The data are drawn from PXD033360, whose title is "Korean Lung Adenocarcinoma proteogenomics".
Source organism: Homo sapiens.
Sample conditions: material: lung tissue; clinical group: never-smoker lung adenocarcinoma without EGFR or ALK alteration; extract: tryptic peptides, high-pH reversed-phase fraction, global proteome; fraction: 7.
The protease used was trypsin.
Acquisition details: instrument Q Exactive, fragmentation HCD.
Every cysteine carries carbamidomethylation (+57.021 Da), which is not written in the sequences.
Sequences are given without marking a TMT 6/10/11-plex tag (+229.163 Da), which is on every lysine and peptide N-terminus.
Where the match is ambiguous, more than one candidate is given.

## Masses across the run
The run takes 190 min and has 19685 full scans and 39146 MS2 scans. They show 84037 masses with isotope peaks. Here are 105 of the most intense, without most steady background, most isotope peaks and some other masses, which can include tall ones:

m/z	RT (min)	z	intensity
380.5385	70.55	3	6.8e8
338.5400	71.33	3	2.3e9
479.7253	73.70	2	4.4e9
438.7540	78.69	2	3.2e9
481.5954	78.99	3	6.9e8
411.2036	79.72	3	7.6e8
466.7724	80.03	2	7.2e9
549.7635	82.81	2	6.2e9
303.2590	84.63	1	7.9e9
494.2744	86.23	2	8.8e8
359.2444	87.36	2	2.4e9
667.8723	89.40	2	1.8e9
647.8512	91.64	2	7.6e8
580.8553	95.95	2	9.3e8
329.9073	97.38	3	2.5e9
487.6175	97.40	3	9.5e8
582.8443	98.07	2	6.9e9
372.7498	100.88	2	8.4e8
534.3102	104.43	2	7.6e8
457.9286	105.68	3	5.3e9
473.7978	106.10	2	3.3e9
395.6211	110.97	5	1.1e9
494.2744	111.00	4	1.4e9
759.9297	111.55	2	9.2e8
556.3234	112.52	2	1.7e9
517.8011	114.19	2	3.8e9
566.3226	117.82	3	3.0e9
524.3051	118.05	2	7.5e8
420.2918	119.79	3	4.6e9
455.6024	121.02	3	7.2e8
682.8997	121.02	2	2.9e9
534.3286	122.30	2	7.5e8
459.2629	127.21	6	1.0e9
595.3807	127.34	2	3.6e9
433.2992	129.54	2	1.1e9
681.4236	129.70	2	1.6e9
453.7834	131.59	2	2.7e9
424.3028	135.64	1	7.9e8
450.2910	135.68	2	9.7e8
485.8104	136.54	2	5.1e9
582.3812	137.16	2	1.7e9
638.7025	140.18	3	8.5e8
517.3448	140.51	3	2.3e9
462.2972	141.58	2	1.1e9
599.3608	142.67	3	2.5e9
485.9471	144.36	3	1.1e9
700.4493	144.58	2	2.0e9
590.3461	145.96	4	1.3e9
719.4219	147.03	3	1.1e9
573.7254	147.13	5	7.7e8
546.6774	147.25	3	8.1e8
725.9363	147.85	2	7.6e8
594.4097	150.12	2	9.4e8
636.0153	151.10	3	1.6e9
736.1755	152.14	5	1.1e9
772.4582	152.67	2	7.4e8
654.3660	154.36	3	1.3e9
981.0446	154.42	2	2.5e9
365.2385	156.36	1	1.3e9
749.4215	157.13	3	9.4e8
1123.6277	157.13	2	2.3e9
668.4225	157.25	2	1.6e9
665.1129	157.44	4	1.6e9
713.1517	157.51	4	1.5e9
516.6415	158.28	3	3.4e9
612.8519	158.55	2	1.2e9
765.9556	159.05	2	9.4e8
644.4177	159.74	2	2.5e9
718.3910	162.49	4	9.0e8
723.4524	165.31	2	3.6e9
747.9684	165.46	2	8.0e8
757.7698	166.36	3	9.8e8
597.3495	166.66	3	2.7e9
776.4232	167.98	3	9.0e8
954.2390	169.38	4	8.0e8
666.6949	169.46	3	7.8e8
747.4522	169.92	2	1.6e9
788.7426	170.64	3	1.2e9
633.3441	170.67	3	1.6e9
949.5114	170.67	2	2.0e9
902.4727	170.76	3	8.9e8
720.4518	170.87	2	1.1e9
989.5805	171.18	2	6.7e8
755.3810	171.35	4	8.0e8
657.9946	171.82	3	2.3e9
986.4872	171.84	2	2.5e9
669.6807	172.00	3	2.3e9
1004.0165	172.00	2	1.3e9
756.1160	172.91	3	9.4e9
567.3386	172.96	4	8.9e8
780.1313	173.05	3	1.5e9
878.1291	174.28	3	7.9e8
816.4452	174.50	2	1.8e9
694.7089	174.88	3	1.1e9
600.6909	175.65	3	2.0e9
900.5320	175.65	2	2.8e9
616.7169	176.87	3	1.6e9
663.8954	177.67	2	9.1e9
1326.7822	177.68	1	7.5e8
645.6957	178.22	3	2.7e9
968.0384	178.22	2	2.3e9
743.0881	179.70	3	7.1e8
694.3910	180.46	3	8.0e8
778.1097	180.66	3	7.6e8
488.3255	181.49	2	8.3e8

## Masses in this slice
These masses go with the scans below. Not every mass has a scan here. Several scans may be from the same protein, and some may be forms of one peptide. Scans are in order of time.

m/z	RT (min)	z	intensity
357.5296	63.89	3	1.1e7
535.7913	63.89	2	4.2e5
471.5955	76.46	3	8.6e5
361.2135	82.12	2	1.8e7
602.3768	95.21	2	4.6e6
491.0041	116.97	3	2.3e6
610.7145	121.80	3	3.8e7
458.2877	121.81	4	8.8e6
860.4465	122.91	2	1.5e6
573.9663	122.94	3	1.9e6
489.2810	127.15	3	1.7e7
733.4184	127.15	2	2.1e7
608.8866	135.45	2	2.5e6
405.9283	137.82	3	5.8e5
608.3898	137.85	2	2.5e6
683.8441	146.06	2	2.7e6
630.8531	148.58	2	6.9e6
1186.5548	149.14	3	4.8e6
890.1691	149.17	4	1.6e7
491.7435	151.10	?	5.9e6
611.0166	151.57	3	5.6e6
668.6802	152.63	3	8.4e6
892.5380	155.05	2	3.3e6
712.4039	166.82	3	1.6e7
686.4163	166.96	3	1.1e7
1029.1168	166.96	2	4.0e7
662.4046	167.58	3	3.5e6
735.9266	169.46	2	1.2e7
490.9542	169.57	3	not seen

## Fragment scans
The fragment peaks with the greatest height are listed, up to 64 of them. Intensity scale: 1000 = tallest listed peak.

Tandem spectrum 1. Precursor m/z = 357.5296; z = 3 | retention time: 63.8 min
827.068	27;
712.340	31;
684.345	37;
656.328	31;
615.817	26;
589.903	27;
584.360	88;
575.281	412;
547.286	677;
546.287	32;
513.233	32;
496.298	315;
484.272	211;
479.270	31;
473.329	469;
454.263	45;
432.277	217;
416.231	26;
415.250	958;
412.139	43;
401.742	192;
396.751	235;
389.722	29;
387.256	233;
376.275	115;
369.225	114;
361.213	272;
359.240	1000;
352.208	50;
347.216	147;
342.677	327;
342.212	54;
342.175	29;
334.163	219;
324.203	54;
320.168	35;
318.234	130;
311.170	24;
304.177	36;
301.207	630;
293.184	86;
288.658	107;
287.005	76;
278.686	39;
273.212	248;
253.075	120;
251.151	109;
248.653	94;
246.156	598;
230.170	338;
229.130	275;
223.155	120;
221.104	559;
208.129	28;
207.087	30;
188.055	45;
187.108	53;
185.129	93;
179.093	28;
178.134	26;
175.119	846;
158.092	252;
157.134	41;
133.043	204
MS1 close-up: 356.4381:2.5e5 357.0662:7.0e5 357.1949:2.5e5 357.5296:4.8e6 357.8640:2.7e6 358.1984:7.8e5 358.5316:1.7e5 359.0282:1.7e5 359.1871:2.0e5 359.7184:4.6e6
Sequence: ANCHLAR
Assignment confidence: firm
From: Serotransferrin (TF, P02787)
Fragment annotation:
175.119: y1 +R
246.156: y2 +A
359.240: y3 +L
496.298: y4 +H
248.653: y4^2+
656.328: y5 +C
301.207: b1 +A
415.250: b2 +N
575.281: b3 +C
712.340: b4 +H
158.092: y1-NH3
229.130: y2-NH3
342.212: y3-NH3
479.270: y4-NH3
273.212: a1
387.256: a2
547.286: a3
684.345: a4
157.134: int. LA-CO
185.129: int. LA
223.155: int. HL-CO
251.151: int. HL
412.139: int. NCH
133.043: C(cam) immonium
230.170: cleaved tag

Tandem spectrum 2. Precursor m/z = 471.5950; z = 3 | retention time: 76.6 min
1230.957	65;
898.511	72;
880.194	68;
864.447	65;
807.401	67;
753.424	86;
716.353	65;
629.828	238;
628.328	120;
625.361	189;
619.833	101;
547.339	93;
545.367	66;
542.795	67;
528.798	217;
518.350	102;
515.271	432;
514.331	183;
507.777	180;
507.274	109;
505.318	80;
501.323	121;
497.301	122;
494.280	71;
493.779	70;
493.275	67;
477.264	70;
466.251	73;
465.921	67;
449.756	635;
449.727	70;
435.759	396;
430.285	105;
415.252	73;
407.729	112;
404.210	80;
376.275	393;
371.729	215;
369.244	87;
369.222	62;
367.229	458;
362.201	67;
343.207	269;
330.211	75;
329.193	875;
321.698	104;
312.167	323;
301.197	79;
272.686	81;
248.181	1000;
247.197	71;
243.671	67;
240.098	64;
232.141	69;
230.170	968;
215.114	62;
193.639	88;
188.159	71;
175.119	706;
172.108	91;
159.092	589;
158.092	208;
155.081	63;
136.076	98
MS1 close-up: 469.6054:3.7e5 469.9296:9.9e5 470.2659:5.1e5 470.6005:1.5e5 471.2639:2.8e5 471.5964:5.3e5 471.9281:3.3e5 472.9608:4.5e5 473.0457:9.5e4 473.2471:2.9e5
Sequence: RQQQQWPGR
Assignment confidence: firm
From: Kinesin light chain 1 (KLC1, Q07866)
Fragment annotation:
175.119: y1 +R
232.141: y2 +G
329.193: y3 +P
515.271: y4 +W
193.639: b1^2+ +R
514.331: b2 +Q
321.698: b3^2+ +Q
898.511: b5 +QQ
449.756: b5^2+
542.795: b6^2+ +W
619.833: b8^2+ +PG
158.092: y1-NH3
215.114: y2-NH3
312.167: y3-NH3
497.301: b2-NH3
625.361: b3-NH3
753.424: b4-NH3
465.921: precursor-NH3^3+
155.081: int. PG
159.092: W immonium
230.170: cleaved tag
466.251: precursor-NH3^3+ M+1

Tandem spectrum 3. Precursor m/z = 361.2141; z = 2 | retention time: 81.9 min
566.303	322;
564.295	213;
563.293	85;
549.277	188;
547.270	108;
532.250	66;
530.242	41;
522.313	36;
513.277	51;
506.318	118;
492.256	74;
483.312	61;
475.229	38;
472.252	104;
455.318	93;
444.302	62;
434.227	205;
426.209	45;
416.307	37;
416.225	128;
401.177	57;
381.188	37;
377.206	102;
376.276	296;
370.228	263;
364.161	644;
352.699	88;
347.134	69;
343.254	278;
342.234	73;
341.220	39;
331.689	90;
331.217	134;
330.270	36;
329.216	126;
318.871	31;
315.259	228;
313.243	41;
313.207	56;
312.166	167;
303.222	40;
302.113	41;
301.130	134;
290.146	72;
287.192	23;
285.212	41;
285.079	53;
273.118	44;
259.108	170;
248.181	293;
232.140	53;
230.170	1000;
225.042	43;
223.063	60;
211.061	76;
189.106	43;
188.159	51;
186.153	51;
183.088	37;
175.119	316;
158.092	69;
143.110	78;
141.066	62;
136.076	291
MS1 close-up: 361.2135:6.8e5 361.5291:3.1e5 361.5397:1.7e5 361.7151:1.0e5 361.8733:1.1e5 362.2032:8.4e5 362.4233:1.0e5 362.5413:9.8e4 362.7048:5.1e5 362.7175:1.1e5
Sequence: not identified

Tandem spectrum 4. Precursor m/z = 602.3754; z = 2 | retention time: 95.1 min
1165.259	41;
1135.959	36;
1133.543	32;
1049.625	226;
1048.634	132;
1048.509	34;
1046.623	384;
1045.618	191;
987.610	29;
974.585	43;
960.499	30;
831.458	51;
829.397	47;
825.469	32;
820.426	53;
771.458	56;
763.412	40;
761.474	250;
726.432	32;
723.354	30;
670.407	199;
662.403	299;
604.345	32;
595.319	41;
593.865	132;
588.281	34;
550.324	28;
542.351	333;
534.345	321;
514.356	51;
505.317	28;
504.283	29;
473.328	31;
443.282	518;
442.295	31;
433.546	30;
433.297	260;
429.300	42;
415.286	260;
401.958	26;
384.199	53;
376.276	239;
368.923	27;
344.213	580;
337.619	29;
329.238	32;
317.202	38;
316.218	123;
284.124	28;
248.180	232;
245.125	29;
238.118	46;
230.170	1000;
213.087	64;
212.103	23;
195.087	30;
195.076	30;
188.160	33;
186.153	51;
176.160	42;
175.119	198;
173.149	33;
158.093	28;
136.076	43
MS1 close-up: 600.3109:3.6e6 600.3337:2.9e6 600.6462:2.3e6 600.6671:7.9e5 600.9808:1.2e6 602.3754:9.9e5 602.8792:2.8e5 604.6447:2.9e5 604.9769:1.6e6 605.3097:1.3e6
Sequence: NVVQTGK
Assignment confidence: firm
From: Late secretory pathway protein AVL9 homolog (AVL9, Q8NBF6)
Fragment annotation:
376.276: y1 +K
433.297: y2 +G
534.345: y3 +T
662.403: y4 +Q
761.474: y5 +V
344.213: b1 +N
443.282: b2 +V
542.351: b3 +V
670.407: b4 +Q
771.458: b5 +T
316.218: a1
415.286: a2
514.356: a3
593.865: precursor-NH3^2+
230.170: cleaved tag

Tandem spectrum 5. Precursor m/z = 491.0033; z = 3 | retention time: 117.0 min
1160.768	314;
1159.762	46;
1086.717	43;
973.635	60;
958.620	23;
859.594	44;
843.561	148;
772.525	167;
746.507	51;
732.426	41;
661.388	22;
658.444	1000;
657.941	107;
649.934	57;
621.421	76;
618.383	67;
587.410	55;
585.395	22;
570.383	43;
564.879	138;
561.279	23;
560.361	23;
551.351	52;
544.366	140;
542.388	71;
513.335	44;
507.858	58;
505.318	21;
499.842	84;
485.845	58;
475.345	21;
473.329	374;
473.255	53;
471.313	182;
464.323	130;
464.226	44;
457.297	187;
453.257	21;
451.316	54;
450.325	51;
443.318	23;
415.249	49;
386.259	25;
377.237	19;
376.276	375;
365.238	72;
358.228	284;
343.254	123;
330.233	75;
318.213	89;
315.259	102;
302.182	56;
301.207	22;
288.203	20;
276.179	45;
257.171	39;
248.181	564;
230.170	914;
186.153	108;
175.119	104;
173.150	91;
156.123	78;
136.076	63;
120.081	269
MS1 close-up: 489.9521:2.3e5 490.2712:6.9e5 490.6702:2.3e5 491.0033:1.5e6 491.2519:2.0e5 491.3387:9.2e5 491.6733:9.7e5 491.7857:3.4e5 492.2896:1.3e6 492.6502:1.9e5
Sequence: LNIKAPK
Assignment confidence: speculative
Also possible: LNLKAPK (speculative); INIKAPK (speculative)
From: Neuroblast differentiation-associated protein AHNAK (AHNAK, Q09666)
Fragment annotation (top candidate):
376.276: y1 +K
473.329: y2 +P
544.366: y3 +A
451.316: y4^2+ +K
507.858: y5^2+ +I
564.879: y6^2+ +N
343.254: b1 +L
457.297: b2 +N
570.383: b3 +I
464.323: b4^2+ +K
499.842: b5^2+ +A
315.259: a1
542.388: a3
585.395: int. NIK
230.170: cleaved tag

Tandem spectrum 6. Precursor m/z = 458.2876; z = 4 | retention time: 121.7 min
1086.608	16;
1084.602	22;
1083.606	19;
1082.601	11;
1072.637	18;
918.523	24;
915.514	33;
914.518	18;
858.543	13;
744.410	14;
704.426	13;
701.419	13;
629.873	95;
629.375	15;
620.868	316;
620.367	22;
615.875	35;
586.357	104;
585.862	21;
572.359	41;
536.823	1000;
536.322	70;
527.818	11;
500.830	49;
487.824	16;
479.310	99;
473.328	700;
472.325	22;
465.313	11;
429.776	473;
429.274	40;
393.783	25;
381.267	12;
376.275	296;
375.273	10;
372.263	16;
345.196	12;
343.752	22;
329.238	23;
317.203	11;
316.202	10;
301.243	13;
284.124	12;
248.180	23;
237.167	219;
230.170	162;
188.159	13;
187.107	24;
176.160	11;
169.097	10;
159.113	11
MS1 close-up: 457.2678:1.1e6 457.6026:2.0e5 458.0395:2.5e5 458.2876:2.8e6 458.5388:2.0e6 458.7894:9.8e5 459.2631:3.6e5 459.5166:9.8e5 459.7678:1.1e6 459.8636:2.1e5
Sequence: VKGDVDVSVPK
Assignment confidence: firm
From: Neuroblast differentiation-associated protein AHNAK (AHNAK, Q09666)
Fragment annotation:
376.275: y1 +K
473.328: y2 +P
237.167: y2^2+
329.238: b1 +V
343.752: b2^2+ +K
372.263: b3^2+ +G
858.543: b4 +D
429.776: b4^2+
479.310: b5^2+ +V
1072.637: b6 +D
536.823: b6^2+
586.357: b7^2+ +V
629.873: b8^2+ +S
527.818: b6-H2O^2+
620.868: b8-H2O^2+
301.243: a1
159.113: int. VS-CO
169.097: int. VS-H2O
187.107: int. VS
230.170: cleaved tag

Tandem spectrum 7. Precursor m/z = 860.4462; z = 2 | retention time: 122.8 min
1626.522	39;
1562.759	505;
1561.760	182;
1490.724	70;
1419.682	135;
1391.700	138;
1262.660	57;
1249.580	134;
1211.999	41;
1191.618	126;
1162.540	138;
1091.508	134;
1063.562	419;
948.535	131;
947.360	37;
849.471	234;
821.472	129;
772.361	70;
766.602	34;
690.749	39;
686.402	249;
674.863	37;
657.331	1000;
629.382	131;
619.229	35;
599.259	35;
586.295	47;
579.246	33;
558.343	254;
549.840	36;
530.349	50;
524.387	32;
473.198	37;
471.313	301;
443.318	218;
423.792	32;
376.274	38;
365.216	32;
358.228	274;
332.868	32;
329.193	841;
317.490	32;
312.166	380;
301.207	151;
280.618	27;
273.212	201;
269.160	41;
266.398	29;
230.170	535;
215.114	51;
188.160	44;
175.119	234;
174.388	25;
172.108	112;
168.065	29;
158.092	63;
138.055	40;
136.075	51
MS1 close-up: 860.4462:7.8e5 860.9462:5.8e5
Sequence: AGLSAGYVDAGAEPGR
Assignment confidence: firm
From: Lysophospholipid acyltransferase LPCAT4 (LPCAT4, Q643R3)
Fragment annotation:
175.119: y1 +R
329.193: y3 +PG
586.295: y6 +GAE
657.331: y7 +A
772.361: y8 +D
1091.508: y11 +GYV
1162.540: y12 +A
1249.580: y13 +S
1419.682: y15 +GL
301.207: b1 +A
358.228: b2 +G
471.313: b3 +L
558.343: b4 +S
629.382: b5 +A
686.402: b6 +G
849.471: b7 +Y
948.535: b8 +V
1063.562: b9 +D
1191.618: b11 +AG
1262.660: b12 +A
1391.700: b13 +E
158.092: y1-NH3
215.114: y2-NH3
312.166: y3-NH3
273.212: a1
443.318: a3
530.349: a4
821.472: a7
136.075: Y immonium
230.170: cleaved tag

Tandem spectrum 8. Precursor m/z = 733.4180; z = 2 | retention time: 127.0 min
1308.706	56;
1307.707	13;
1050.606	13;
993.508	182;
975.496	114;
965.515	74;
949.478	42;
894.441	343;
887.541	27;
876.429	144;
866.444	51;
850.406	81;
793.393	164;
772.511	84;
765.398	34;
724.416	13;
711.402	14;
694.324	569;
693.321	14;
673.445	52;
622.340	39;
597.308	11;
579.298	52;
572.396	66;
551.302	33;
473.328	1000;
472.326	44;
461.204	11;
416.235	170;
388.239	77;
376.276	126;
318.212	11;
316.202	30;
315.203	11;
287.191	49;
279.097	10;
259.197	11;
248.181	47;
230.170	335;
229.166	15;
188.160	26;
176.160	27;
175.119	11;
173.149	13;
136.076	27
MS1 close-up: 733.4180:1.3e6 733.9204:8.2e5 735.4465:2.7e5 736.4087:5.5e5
Sequence: GEYDVTVPK
Assignment confidence: firm
From: Neuroblast differentiation-associated protein AHNAK (AHNAK, Q09666)
Fragment annotation:
376.276: y1 +K
473.328: y2 +P
572.396: y3 +V
673.445: y4 +T
772.511: y5 +V
887.541: y6 +D
1050.606: y7 +Y
287.191: b1 +G
416.235: b2 +E
579.298: b3 +Y
694.324: b4 +D
793.393: b5 +V
894.441: b6 +T
993.508: b7 +V
876.429: b6-H2O
975.496: b7-H2O
259.197: a1
388.239: a2
551.302: a3
765.398: a5
866.444: a6
965.515: a7
724.416: precursor-H2O^2+
279.097: int. YD
136.076: Y immonium
230.170: cleaved tag

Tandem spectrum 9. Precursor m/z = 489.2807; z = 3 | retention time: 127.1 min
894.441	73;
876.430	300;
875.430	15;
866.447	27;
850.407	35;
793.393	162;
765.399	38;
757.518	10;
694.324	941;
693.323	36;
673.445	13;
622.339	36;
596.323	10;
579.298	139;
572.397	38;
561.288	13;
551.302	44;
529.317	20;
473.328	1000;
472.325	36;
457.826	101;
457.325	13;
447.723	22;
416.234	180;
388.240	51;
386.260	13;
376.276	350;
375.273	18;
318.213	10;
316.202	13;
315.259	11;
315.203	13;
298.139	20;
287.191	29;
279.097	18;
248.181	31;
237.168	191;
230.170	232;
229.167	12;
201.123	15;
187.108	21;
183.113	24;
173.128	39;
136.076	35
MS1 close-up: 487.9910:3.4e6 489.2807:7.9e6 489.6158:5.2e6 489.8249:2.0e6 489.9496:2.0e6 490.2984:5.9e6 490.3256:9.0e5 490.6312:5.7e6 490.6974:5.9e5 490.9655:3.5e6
The same neutral mass as scan 8, at another charge and at about the same time. The peaks in common include scan 8's b3, b4, b5, b6, y1, y2, y3 and y4.
Sequence: GEYDVTVPK
Assignment confidence: firm
From: Neuroblast differentiation-associated protein AHNAK (AHNAK, Q09666)
Fragment annotation:
376.276: y1 +K
473.328: y2 +P
237.168: y2^2+
572.397: y3 +V
673.445: y4 +T
287.191: b1 +G
416.234: b2 +E
579.298: b3 +Y
694.324: b4 +D
793.393: b5 +V
894.441: b6 +T
561.288: b3-H2O
876.430: b6-H2O
388.240: a2
551.302: a3
765.399: a5
866.447: a6
173.128: int. VT-CO
183.113: int. VT-H2O
201.123: int. VT
279.097: int. YD
136.076: Y immonium
230.170: cleaved tag

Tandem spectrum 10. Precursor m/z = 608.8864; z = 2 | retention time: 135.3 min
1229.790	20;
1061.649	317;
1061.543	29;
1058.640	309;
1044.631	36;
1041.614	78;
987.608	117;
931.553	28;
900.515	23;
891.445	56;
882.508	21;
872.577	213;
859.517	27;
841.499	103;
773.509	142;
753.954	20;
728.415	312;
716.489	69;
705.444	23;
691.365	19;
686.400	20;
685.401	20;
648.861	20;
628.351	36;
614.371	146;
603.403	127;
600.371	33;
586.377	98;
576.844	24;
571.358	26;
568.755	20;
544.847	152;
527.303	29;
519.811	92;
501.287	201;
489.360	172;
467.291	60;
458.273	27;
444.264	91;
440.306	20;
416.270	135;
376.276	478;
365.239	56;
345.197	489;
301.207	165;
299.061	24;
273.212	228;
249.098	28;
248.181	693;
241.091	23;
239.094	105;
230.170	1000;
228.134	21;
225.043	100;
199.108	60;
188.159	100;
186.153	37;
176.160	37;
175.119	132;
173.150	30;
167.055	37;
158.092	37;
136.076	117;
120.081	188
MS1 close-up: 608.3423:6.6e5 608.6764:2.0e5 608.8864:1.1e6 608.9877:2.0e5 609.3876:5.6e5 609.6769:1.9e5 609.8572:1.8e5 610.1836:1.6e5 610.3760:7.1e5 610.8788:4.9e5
Sequence: DVGLNLK
Assignment confidence: firm
From: Neuroblast differentiation-associated protein AHNAK (AHNAK, Q09666)
Fragment annotation:
376.276: y1 +K
489.360: y2 +L
603.403: y3 +N
716.489: y4 +L
773.509: y5 +G
872.577: y6 +V
345.197: b1 +D
444.264: b2 +V
501.287: b3 +G
614.371: b4 +L
728.415: b5 +N
841.499: b6 +L
586.377: y3-NH3
416.270: a2
600.371: precursor-NH3^2+
230.170: cleaved tag

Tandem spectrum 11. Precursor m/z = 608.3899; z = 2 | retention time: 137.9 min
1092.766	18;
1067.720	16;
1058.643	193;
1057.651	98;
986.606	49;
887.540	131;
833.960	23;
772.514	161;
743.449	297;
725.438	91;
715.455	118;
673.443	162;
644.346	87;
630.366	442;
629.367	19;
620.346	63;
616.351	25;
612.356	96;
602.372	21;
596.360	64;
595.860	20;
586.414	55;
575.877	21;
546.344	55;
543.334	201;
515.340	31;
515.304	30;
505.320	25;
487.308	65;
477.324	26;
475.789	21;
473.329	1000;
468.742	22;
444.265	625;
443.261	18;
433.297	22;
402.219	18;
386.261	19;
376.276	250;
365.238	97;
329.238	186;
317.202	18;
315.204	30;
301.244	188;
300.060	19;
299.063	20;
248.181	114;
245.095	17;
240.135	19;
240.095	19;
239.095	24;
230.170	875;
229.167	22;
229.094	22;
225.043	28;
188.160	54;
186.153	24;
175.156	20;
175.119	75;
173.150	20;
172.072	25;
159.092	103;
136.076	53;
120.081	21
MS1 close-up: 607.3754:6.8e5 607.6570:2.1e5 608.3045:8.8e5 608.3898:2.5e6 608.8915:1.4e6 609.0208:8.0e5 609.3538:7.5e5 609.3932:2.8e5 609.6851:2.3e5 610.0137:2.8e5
Sequence: VDVSLPK
Assignment confidence: firm
From: Neuroblast differentiation-associated protein AHNAK (AHNAK, Q09666)
Fragment annotation:
376.276: y1 +K
473.329: y2 +P
586.414: y3 +L
673.443: y4 +S
772.514: y5 +V
887.540: y6 +D
329.238: b1 +V
444.265: b2 +D
543.334: b3 +V
630.366: b4 +S
743.449: b5 +L
612.356: b4-H2O
725.438: b5-H2O
301.244: a1
515.340: a3
602.372: a4
715.455: a5
230.170: cleaved tag

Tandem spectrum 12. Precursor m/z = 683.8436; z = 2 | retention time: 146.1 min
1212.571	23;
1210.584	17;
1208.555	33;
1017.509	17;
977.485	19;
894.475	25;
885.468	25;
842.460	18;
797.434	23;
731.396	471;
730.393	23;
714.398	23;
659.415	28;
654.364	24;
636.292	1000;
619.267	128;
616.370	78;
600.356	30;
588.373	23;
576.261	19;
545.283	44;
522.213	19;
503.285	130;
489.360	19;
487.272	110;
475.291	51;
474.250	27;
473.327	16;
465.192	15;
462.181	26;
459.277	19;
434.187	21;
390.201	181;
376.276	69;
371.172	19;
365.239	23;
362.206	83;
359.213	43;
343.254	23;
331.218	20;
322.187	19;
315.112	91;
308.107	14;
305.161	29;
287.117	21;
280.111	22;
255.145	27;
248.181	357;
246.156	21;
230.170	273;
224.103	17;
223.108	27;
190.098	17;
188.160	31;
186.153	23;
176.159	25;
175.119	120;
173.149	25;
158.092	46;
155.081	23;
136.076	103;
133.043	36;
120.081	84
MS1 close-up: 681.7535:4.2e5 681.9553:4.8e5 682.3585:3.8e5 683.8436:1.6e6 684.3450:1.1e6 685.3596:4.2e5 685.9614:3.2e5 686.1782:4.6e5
Sequence: CLIDPGCFR
Assignment confidence: firm
From: Ribosome maturation protein SBDS (SBDS, Q9Y3A5)
Fragment annotation:
175.119: y1 +R
322.187: y2 +F
636.292: y5 +PGC
977.485: y8 +LID
390.201: b1 +C
503.285: b2 +L
616.370: b3 +I
731.396: b4 +D
885.468: b6 +PG
158.092: y1-NH3
305.161: y2-NH3
465.192: y3-NH3
522.213: y4-NH3
619.267: y5-NH3
362.206: a1
475.291: a2
588.373: a3
155.081: int. PG
280.111: int. CF-CO
308.107: int. CF
315.112: int. PGC
462.181: int. PGCF
120.081: F immonium
133.043: C(cam) immonium
230.170: cleaved tag

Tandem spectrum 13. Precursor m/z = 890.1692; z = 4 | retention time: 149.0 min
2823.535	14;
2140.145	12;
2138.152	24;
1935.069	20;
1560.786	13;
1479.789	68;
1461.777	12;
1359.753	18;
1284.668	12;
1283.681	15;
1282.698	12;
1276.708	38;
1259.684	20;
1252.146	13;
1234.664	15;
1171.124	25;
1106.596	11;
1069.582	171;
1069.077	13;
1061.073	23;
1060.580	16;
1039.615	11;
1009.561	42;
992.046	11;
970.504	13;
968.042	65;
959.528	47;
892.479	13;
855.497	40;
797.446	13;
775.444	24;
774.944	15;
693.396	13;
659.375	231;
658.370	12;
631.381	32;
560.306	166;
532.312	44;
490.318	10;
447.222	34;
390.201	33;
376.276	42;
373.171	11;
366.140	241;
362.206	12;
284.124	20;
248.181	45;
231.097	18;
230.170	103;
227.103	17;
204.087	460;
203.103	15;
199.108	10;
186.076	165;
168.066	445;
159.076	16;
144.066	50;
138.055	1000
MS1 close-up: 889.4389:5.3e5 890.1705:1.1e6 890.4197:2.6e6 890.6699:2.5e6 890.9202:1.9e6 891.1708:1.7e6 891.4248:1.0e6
Sequence: CGLVPVLAENYN(+1622.58)K
Assignment confidence: good
From: Serotransferrin (TF, P02787)
Fragment annotation:
376.276: y1 +K
490.318: y2 +N
1276.708: y9
390.201: b1 +C
447.222: b2 +G
560.306: b3 +L
659.375: b4 +V
855.497: b6 +PV
1039.615: b8 +LA
1282.698: b10 +EN
1259.684: y9-NH3
362.206: a1
532.312: a3
631.381: a4
138.055: HexNAc fragment
144.066: HexNAc fragment
168.066: HexNAc-2H2O
186.076: HexNAc-H2O
204.087: HexNAc
366.140: HexHexNAc
968.042: Y0^2+
1069.582: Y1^2+
1171.124: Y2^2+
1252.146: Y3^2+
1935.069: Y0
2138.152: Y1
230.170: cleaved tag

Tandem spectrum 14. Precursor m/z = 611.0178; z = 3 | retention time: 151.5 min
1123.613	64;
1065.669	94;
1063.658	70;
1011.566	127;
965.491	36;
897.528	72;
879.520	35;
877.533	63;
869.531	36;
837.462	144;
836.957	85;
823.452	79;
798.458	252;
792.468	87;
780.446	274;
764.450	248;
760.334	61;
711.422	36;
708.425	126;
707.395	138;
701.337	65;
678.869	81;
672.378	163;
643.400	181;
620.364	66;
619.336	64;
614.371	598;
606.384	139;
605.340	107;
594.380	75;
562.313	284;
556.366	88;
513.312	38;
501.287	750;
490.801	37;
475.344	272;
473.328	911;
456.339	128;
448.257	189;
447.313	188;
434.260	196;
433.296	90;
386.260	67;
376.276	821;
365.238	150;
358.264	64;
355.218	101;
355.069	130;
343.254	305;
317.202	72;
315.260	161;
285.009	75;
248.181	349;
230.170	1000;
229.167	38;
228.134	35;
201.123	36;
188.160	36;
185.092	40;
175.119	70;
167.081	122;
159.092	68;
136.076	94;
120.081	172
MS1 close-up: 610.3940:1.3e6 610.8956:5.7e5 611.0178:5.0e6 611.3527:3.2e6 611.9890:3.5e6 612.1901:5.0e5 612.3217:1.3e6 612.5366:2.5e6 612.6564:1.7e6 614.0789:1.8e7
Sequence: GVDLPSVNLSM(+15.99)PK
Assignment confidence: firm
From: Neuroblast differentiation-associated protein AHNAK (AHNAK, Q09666)
Fragment annotation:
376.276: y1 +K
473.328: y2 +P
620.364: y3 +M(+15.99)
707.395: y4 +S
386.260: b2 +GV
501.287: b3 +D
614.371: b4 +L
711.422: b5 +P
798.458: b6 +S
897.528: b7 +V
1011.566: b8 +N
556.366: y3-CH4SO
643.400: y4-CH4SO
780.446: b6-H2O
879.520: b7-H2O
358.264: a2
869.531: a7
605.340: precursor-NH3^3+
230.170: cleaved tag

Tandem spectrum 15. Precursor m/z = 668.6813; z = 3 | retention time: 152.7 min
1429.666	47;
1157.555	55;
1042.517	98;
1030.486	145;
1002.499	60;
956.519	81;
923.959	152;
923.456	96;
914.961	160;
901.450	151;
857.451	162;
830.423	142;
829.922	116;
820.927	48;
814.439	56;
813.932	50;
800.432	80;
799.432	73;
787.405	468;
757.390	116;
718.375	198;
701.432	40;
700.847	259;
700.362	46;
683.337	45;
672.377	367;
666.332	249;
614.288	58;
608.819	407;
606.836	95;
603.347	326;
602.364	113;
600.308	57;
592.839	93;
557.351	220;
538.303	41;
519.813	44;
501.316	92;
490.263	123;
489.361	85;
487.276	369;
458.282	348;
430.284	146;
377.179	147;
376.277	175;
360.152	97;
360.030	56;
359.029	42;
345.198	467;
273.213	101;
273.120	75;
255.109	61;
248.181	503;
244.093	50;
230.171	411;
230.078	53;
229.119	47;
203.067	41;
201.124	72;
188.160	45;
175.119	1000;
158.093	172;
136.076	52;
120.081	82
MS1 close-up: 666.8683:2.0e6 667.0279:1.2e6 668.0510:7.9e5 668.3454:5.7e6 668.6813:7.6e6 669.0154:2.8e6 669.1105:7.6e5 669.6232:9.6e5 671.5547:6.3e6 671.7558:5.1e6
Sequence: DIVDDNEVRDLISDR picked at isotope +1
Assignment confidence: firm
From: AT-rich interactive domain-containing protein 2 (ARID2, Q68CP9)
Fragment annotation:
175.119: y1 +R
377.179: y3 +SD
490.263: y4 +I
603.347: y5 +L
718.375: y6 +D
487.276: y8^2+ +VR
608.819: y10^2+ +NE
666.332: y11^2+ +D
829.922: y14^2+ +IVD
345.198: b1 +D
458.282: b2 +I
557.351: b3 +V
672.377: b4 +D
787.405: b5 +D
901.450: b6 +N
1030.486: b7 +E
700.847: b10^2+ +VRD
757.390: b11^2+ +L
813.932: b12^2+ +I
857.451: b13^2+ +S
914.961: b14^2+ +D
158.093: y1-NH3
273.120: y2-NH3
360.152: y3-NH3
700.362: y6-H2O
956.519: y8-NH3
600.308: y10-NH3^2+
1429.666: y12-NH3
430.284: a2
1002.499: a7
201.124: int. IS
203.067: int. SD
229.119: int. EV
230.078: int. DN
244.093: int. NE
230.171: cleaved tag
814.439: b12^2+ M+1
830.423: y14^2+ M+1

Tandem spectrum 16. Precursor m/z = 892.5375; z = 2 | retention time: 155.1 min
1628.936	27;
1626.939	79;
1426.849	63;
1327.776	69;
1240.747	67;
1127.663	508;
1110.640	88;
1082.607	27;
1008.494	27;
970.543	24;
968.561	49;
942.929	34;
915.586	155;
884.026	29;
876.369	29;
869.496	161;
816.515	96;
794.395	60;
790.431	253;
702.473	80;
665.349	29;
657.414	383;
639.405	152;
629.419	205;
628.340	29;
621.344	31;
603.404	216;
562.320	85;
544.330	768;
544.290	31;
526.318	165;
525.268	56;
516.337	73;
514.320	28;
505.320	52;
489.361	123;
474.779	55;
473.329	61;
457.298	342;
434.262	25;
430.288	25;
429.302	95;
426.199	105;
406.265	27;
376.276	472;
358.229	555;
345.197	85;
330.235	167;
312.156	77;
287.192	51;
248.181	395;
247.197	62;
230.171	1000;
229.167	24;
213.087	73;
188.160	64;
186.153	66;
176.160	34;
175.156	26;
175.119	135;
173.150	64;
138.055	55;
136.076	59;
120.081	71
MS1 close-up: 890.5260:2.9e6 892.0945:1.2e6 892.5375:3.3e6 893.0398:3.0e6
Sequence: QVSIPDVNVNLK
Assignment confidence: firm
From: Neuroblast differentiation-associated protein AHNAK (AHNAK, Q09666)
Fragment annotation:
376.276: y1 +K
489.361: y2 +L
603.404: y3 +N
702.473: y4 +V
816.515: y5 +N
915.586: y6 +V
1127.663: y8 +PD
1240.747: y9 +I
1327.776: y10 +S
1426.849: y11 +V
358.229: b1 +Q
457.298: b2 +V
544.330: b3 +S
657.414: b4 +I
869.496: b6 +PD
968.561: b7 +V
1082.607: b8 +N
1110.640: y8-NH3
526.318: b3-H2O
639.405: b4-H2O
330.235: a1
429.302: a2
516.337: a3
629.419: a4
884.026: precursor-NH3^2+
213.087: int. PD
312.156: int. PDV
426.199: int. PDVN
525.268: int. PDVNV
230.171: cleaved tag

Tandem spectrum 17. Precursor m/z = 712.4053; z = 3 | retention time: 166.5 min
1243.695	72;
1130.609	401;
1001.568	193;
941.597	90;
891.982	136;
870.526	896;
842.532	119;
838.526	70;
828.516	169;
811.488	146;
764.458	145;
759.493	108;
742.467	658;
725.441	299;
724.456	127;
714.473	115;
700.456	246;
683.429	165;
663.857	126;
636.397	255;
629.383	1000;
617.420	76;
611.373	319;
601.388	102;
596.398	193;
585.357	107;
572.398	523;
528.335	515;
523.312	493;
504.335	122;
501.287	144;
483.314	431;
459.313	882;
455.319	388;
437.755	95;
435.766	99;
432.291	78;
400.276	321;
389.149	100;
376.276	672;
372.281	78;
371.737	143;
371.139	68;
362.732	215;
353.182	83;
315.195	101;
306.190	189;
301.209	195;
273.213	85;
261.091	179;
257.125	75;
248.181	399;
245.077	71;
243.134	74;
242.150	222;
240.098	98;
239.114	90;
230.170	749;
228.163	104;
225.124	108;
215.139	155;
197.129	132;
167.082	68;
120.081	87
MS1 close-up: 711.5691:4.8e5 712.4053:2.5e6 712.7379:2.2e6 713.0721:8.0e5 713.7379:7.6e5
Sequence: AVQTLQMELQQIM(+15.99)K
Assignment confidence: firm
From: Glutamine--fructose-6-phosphate aminotransferase [isomerizing] 1 (GFPT1, Q06210)
Fragment annotation:
376.276: y1 +K
523.312: y2 +M(+15.99)
636.397: y3 +I
764.458: y4 +Q
301.209: b1 +A
400.276: b2 +V
528.335: b3 +Q
629.383: b4 +T
742.467: b5 +L
870.526: b6 +Q
1001.568: b7 +M
1130.609: b8 +E
1243.695: b9 +L
459.313: y2-CH4SO
572.398: y3-CH4SO
700.456: y4-CH4SO
828.516: y5-CH4SO
941.597: y6-CH4SO
611.373: b4-H2O
724.456: b5-H2O
725.441: b5-NH3
273.213: a1
372.281: a2
601.388: a4
714.473: a5
842.532: a6
197.129: int. TL-H2O
215.139: int. TL
225.124: int. EL-H2O
242.150: int. LQ
243.134: int. EL
257.125: int. QQ
261.091: int. ME
371.139: int. QME-H2O
389.149: int. QME
230.170: cleaved tag

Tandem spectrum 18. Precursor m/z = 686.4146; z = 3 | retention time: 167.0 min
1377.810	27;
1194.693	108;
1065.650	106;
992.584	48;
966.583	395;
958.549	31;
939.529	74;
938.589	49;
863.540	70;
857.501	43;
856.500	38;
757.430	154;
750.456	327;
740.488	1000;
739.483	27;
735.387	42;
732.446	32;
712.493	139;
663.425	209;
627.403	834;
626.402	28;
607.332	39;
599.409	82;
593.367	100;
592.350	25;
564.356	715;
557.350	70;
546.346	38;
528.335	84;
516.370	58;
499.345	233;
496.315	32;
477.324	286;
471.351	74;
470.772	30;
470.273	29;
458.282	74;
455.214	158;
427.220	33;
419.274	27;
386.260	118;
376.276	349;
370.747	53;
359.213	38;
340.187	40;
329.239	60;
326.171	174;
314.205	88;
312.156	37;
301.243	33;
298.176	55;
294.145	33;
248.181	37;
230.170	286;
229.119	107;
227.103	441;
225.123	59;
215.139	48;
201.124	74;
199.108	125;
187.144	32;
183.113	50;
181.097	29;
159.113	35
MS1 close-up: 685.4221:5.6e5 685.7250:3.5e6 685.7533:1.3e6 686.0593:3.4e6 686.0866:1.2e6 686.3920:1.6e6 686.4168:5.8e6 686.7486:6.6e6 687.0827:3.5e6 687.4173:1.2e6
Sequence: VGIQLPEVELSVSTK
Assignment confidence: firm
From: Neuroblast differentiation-associated protein AHNAK (AHNAK, Q09666)
Fragment annotation:
376.276: y1 +K
477.324: y2 +T
564.356: y3 +S
663.425: y4 +V
750.456: y5 +S
863.540: y6 +L
992.584: y7 +E
329.239: b1 +V
386.260: b2 +G
499.345: b3 +I
627.403: b4 +Q
740.488: b5 +L
966.583: b7 +PE
1065.650: b8 +V
1194.693: b9 +E
546.346: y3-H2O
732.446: y5-H2O
301.243: a1
471.351: a3
599.409: a4
712.493: a5
938.589: a7
183.113: int. LS-H2O
199.108: int. PE-CO
201.124: int. LS
227.103: int. PE
229.119: int. EV
326.171: int. PEV
340.187: int. LPE
455.214: int. PEVE
230.170: cleaved tag

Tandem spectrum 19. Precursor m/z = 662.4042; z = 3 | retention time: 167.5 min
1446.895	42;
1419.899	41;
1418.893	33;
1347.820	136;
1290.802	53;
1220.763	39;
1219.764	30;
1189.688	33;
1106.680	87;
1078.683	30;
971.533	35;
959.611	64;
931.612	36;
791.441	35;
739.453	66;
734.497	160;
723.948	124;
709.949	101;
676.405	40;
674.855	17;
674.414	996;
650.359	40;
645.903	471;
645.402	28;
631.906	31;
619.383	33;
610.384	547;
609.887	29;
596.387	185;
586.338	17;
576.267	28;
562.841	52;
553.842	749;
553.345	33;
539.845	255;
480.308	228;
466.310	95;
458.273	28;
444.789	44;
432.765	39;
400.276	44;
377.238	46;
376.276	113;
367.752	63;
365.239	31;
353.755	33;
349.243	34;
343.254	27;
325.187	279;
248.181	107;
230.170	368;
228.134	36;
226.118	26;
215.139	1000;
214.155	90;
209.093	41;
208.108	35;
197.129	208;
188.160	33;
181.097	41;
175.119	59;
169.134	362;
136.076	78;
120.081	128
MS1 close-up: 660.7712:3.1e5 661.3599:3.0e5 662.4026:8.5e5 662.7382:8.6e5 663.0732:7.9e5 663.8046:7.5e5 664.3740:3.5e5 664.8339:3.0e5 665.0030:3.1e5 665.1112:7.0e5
Sequence: FKPGAFIAGVPVQPV
Assignment confidence: firm
From: Lysophospholipid acyltransferase LPCAT4 (LPCAT4, Q643R3)
Fragment annotation:
215.139: y2 +PV
377.238: b1 +F
734.497: b2 +K
367.752: b2^2+
444.789: b4^2+ +PG
959.611: b5 +A
480.308: b5^2+
1106.680: b6 +F
553.842: b6^2+
1219.764: b7 +I
610.384: b7^2+
1290.802: b8 +A
645.903: b8^2+
1347.820: b9 +G
674.414: b9^2+
1446.895: b10 +V
723.948: b10^2+
197.129: y2-H2O
325.187: y3-H2O
349.243: a1
931.612: a5
1078.683: a6
1418.893: a10
226.118: int. QP
228.134: int. VQ
120.081: F immonium
230.170: cleaved tag
1220.763: b7 M+1
1419.899: a10 M+1

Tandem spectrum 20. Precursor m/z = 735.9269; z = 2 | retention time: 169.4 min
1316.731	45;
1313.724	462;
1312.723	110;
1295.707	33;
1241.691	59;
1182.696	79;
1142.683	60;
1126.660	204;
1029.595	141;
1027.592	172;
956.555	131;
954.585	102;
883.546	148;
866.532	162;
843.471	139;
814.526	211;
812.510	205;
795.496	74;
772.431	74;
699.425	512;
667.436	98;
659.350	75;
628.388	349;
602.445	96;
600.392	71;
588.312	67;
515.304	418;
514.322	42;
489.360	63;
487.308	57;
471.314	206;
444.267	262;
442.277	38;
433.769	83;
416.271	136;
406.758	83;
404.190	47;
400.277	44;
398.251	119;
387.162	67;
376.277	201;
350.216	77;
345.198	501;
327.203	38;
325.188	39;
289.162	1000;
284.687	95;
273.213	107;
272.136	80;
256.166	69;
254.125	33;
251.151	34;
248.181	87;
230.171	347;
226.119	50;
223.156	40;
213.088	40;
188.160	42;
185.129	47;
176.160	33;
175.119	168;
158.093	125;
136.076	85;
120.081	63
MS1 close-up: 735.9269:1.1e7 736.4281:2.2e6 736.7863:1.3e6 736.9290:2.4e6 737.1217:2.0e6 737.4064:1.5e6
Sequence: DVALALAALDGGR
Assignment confidence: firm
From: Lysophospholipid acyltransferase LPCAT4 (LPCAT4, Q643R3)
Fragment annotation:
175.119: y1 +R
289.162: y3 +GG
404.190: y4 +D
588.312: y6 +AL
659.350: y7 +A
772.431: y8 +L
843.471: y9 +A
956.555: y10 +L
1027.592: y11 +A
1126.660: y12 +V
345.198: b1 +D
444.267: b2 +V
515.304: b3 +A
628.388: b4 +L
699.425: b5 +A
812.510: b6 +L
883.546: b7 +A
954.585: b8 +A
1182.696: b10 +LD
158.093: y1-NH3
272.136: y3-NH3
387.162: y4-NH3
416.271: a2
487.308: a3
600.392: a4
185.129: int. AL
256.166: int. ALA
327.203: int. ALAA
230.171: cleaved tag

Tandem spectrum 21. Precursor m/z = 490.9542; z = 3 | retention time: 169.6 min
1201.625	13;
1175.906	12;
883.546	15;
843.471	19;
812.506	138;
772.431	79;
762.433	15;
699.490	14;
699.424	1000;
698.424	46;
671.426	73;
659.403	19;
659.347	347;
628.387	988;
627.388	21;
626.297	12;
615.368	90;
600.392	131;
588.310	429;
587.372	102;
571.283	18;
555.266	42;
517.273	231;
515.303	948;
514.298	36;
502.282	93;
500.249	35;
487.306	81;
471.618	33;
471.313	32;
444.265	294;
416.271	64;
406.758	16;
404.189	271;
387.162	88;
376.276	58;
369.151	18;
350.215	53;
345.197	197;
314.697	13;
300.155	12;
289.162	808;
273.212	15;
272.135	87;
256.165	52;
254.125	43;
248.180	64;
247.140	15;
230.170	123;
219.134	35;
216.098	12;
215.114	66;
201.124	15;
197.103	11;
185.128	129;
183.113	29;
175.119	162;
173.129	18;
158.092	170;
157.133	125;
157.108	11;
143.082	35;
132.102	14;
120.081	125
Same neutral mass as scan 20, at another charge and at about the same time. Shared peaks include that scan's b7, y1, y3, y4, y6, y7, y8 and y9.
Sequence: DVALALAALDGGR
Assignment confidence: firm
From: Lysophospholipid acyltransferase LPCAT4 (LPCAT4, Q643R3)
Fragment annotation:
175.119: y1 +R
289.162: y3 +GG
404.189: y4 +D
517.273: y5 +L
588.310: y6 +A
659.347: y7 +A
772.431: y8 +L
843.471: y9 +A
514.298: y11^2+ +AL
345.197: b1 +D
444.265: b2 +V
515.303: b3 +A
628.387: b4 +L
699.424: b5 +A
812.506: b6 +L
883.546: b7 +A
157.108: y1-H2O
158.092: y1-NH3
215.114: y2-NH3
272.135: y3-NH3
387.162: y4-NH3
500.249: y5-NH3
571.283: y6-NH3
416.271: a2
487.306: a3
600.392: a4
671.426: a5
143.082: int. AA
157.133: int. AL-CO
185.128: int. AL
256.165: int. ALA
300.155: int. ALD
230.170: cleaved tag

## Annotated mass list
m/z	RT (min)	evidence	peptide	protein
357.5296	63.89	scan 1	ANCHLAR	TF
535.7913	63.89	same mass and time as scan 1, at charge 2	ANCHLAR	TF
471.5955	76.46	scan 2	RQQQQWPGR	KLC1
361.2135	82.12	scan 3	unassigned	-
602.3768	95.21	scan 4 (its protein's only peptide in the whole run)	NVVQTGK	AVL9 (rests on one peptide)
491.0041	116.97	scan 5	LNIKAPK (I or L uncertain)	AHNAK
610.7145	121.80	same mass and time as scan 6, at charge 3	VKGDVDVSVPK	AHNAK
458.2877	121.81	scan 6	VKGDVDVSVPK	AHNAK
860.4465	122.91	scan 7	AGLSAGYVDAGAEPGR	LPCAT4
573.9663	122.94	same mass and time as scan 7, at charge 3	AGLSAGYVDAGAEPGR	LPCAT4
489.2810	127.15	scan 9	GEYDVTVPK	AHNAK
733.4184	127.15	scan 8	GEYDVTVPK	AHNAK
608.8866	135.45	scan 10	DVGLNLK	AHNAK
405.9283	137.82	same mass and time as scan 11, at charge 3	VDVSLPK	AHNAK
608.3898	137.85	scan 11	VDVSLPK	AHNAK
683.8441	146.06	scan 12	CLIDPGCFR	SBDS
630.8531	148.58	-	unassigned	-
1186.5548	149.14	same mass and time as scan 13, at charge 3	CGLVPVLAENYN(+1622.58)K	TF
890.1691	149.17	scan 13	CGLVPVLAENYN(+1622.58)K	TF
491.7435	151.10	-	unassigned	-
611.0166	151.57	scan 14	GVDLPSVNLSM(+15.99)PK	AHNAK
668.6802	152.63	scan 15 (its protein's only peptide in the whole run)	DIVDDNEVRDLISDR picked at isotope +1	ARID2 (rests on one peptide)
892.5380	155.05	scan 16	QVSIPDVNVNLK	AHNAK
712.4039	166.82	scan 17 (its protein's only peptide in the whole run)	AVQTLQMELQQIM(+15.99)K	GFPT1 (rests on one peptide)
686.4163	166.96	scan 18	VGIQLPEVELSVSTK	AHNAK
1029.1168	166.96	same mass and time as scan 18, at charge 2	VGIQLPEVELSVSTK	AHNAK
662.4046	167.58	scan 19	FKPGAFIAGVPVQPV	LPCAT4
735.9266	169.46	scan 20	DVALALAALDGGR	LPCAT4
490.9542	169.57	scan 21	DVALALAALDGGR	LPCAT4

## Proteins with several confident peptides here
- Scans 1 and 13: 2 peptides of Serotransferrin (TF, P02787). These scans cover residues 421-433 and 594-600 of its 698 residues.
- Scans 5, 6, 8, 9, 10, 11, 14, 16 and 18: 8 peptides of Neuroblast differentiation-associated protein AHNAK (AHNAK, Q09666). These scans cover residues 713-721, 1209-1219, 1583-1592, 1597-1603, 5193-5204, 5284-5296 and 5874-5888 of its 5890 residues.
- Scans 7, 19, 20 and 21: 3 peptides of Lysophospholipid acyltransferase LPCAT4 (LPCAT4, Q643R3). These scans cover residues 215-229, 336-351 and 391-403 of its 524 residues.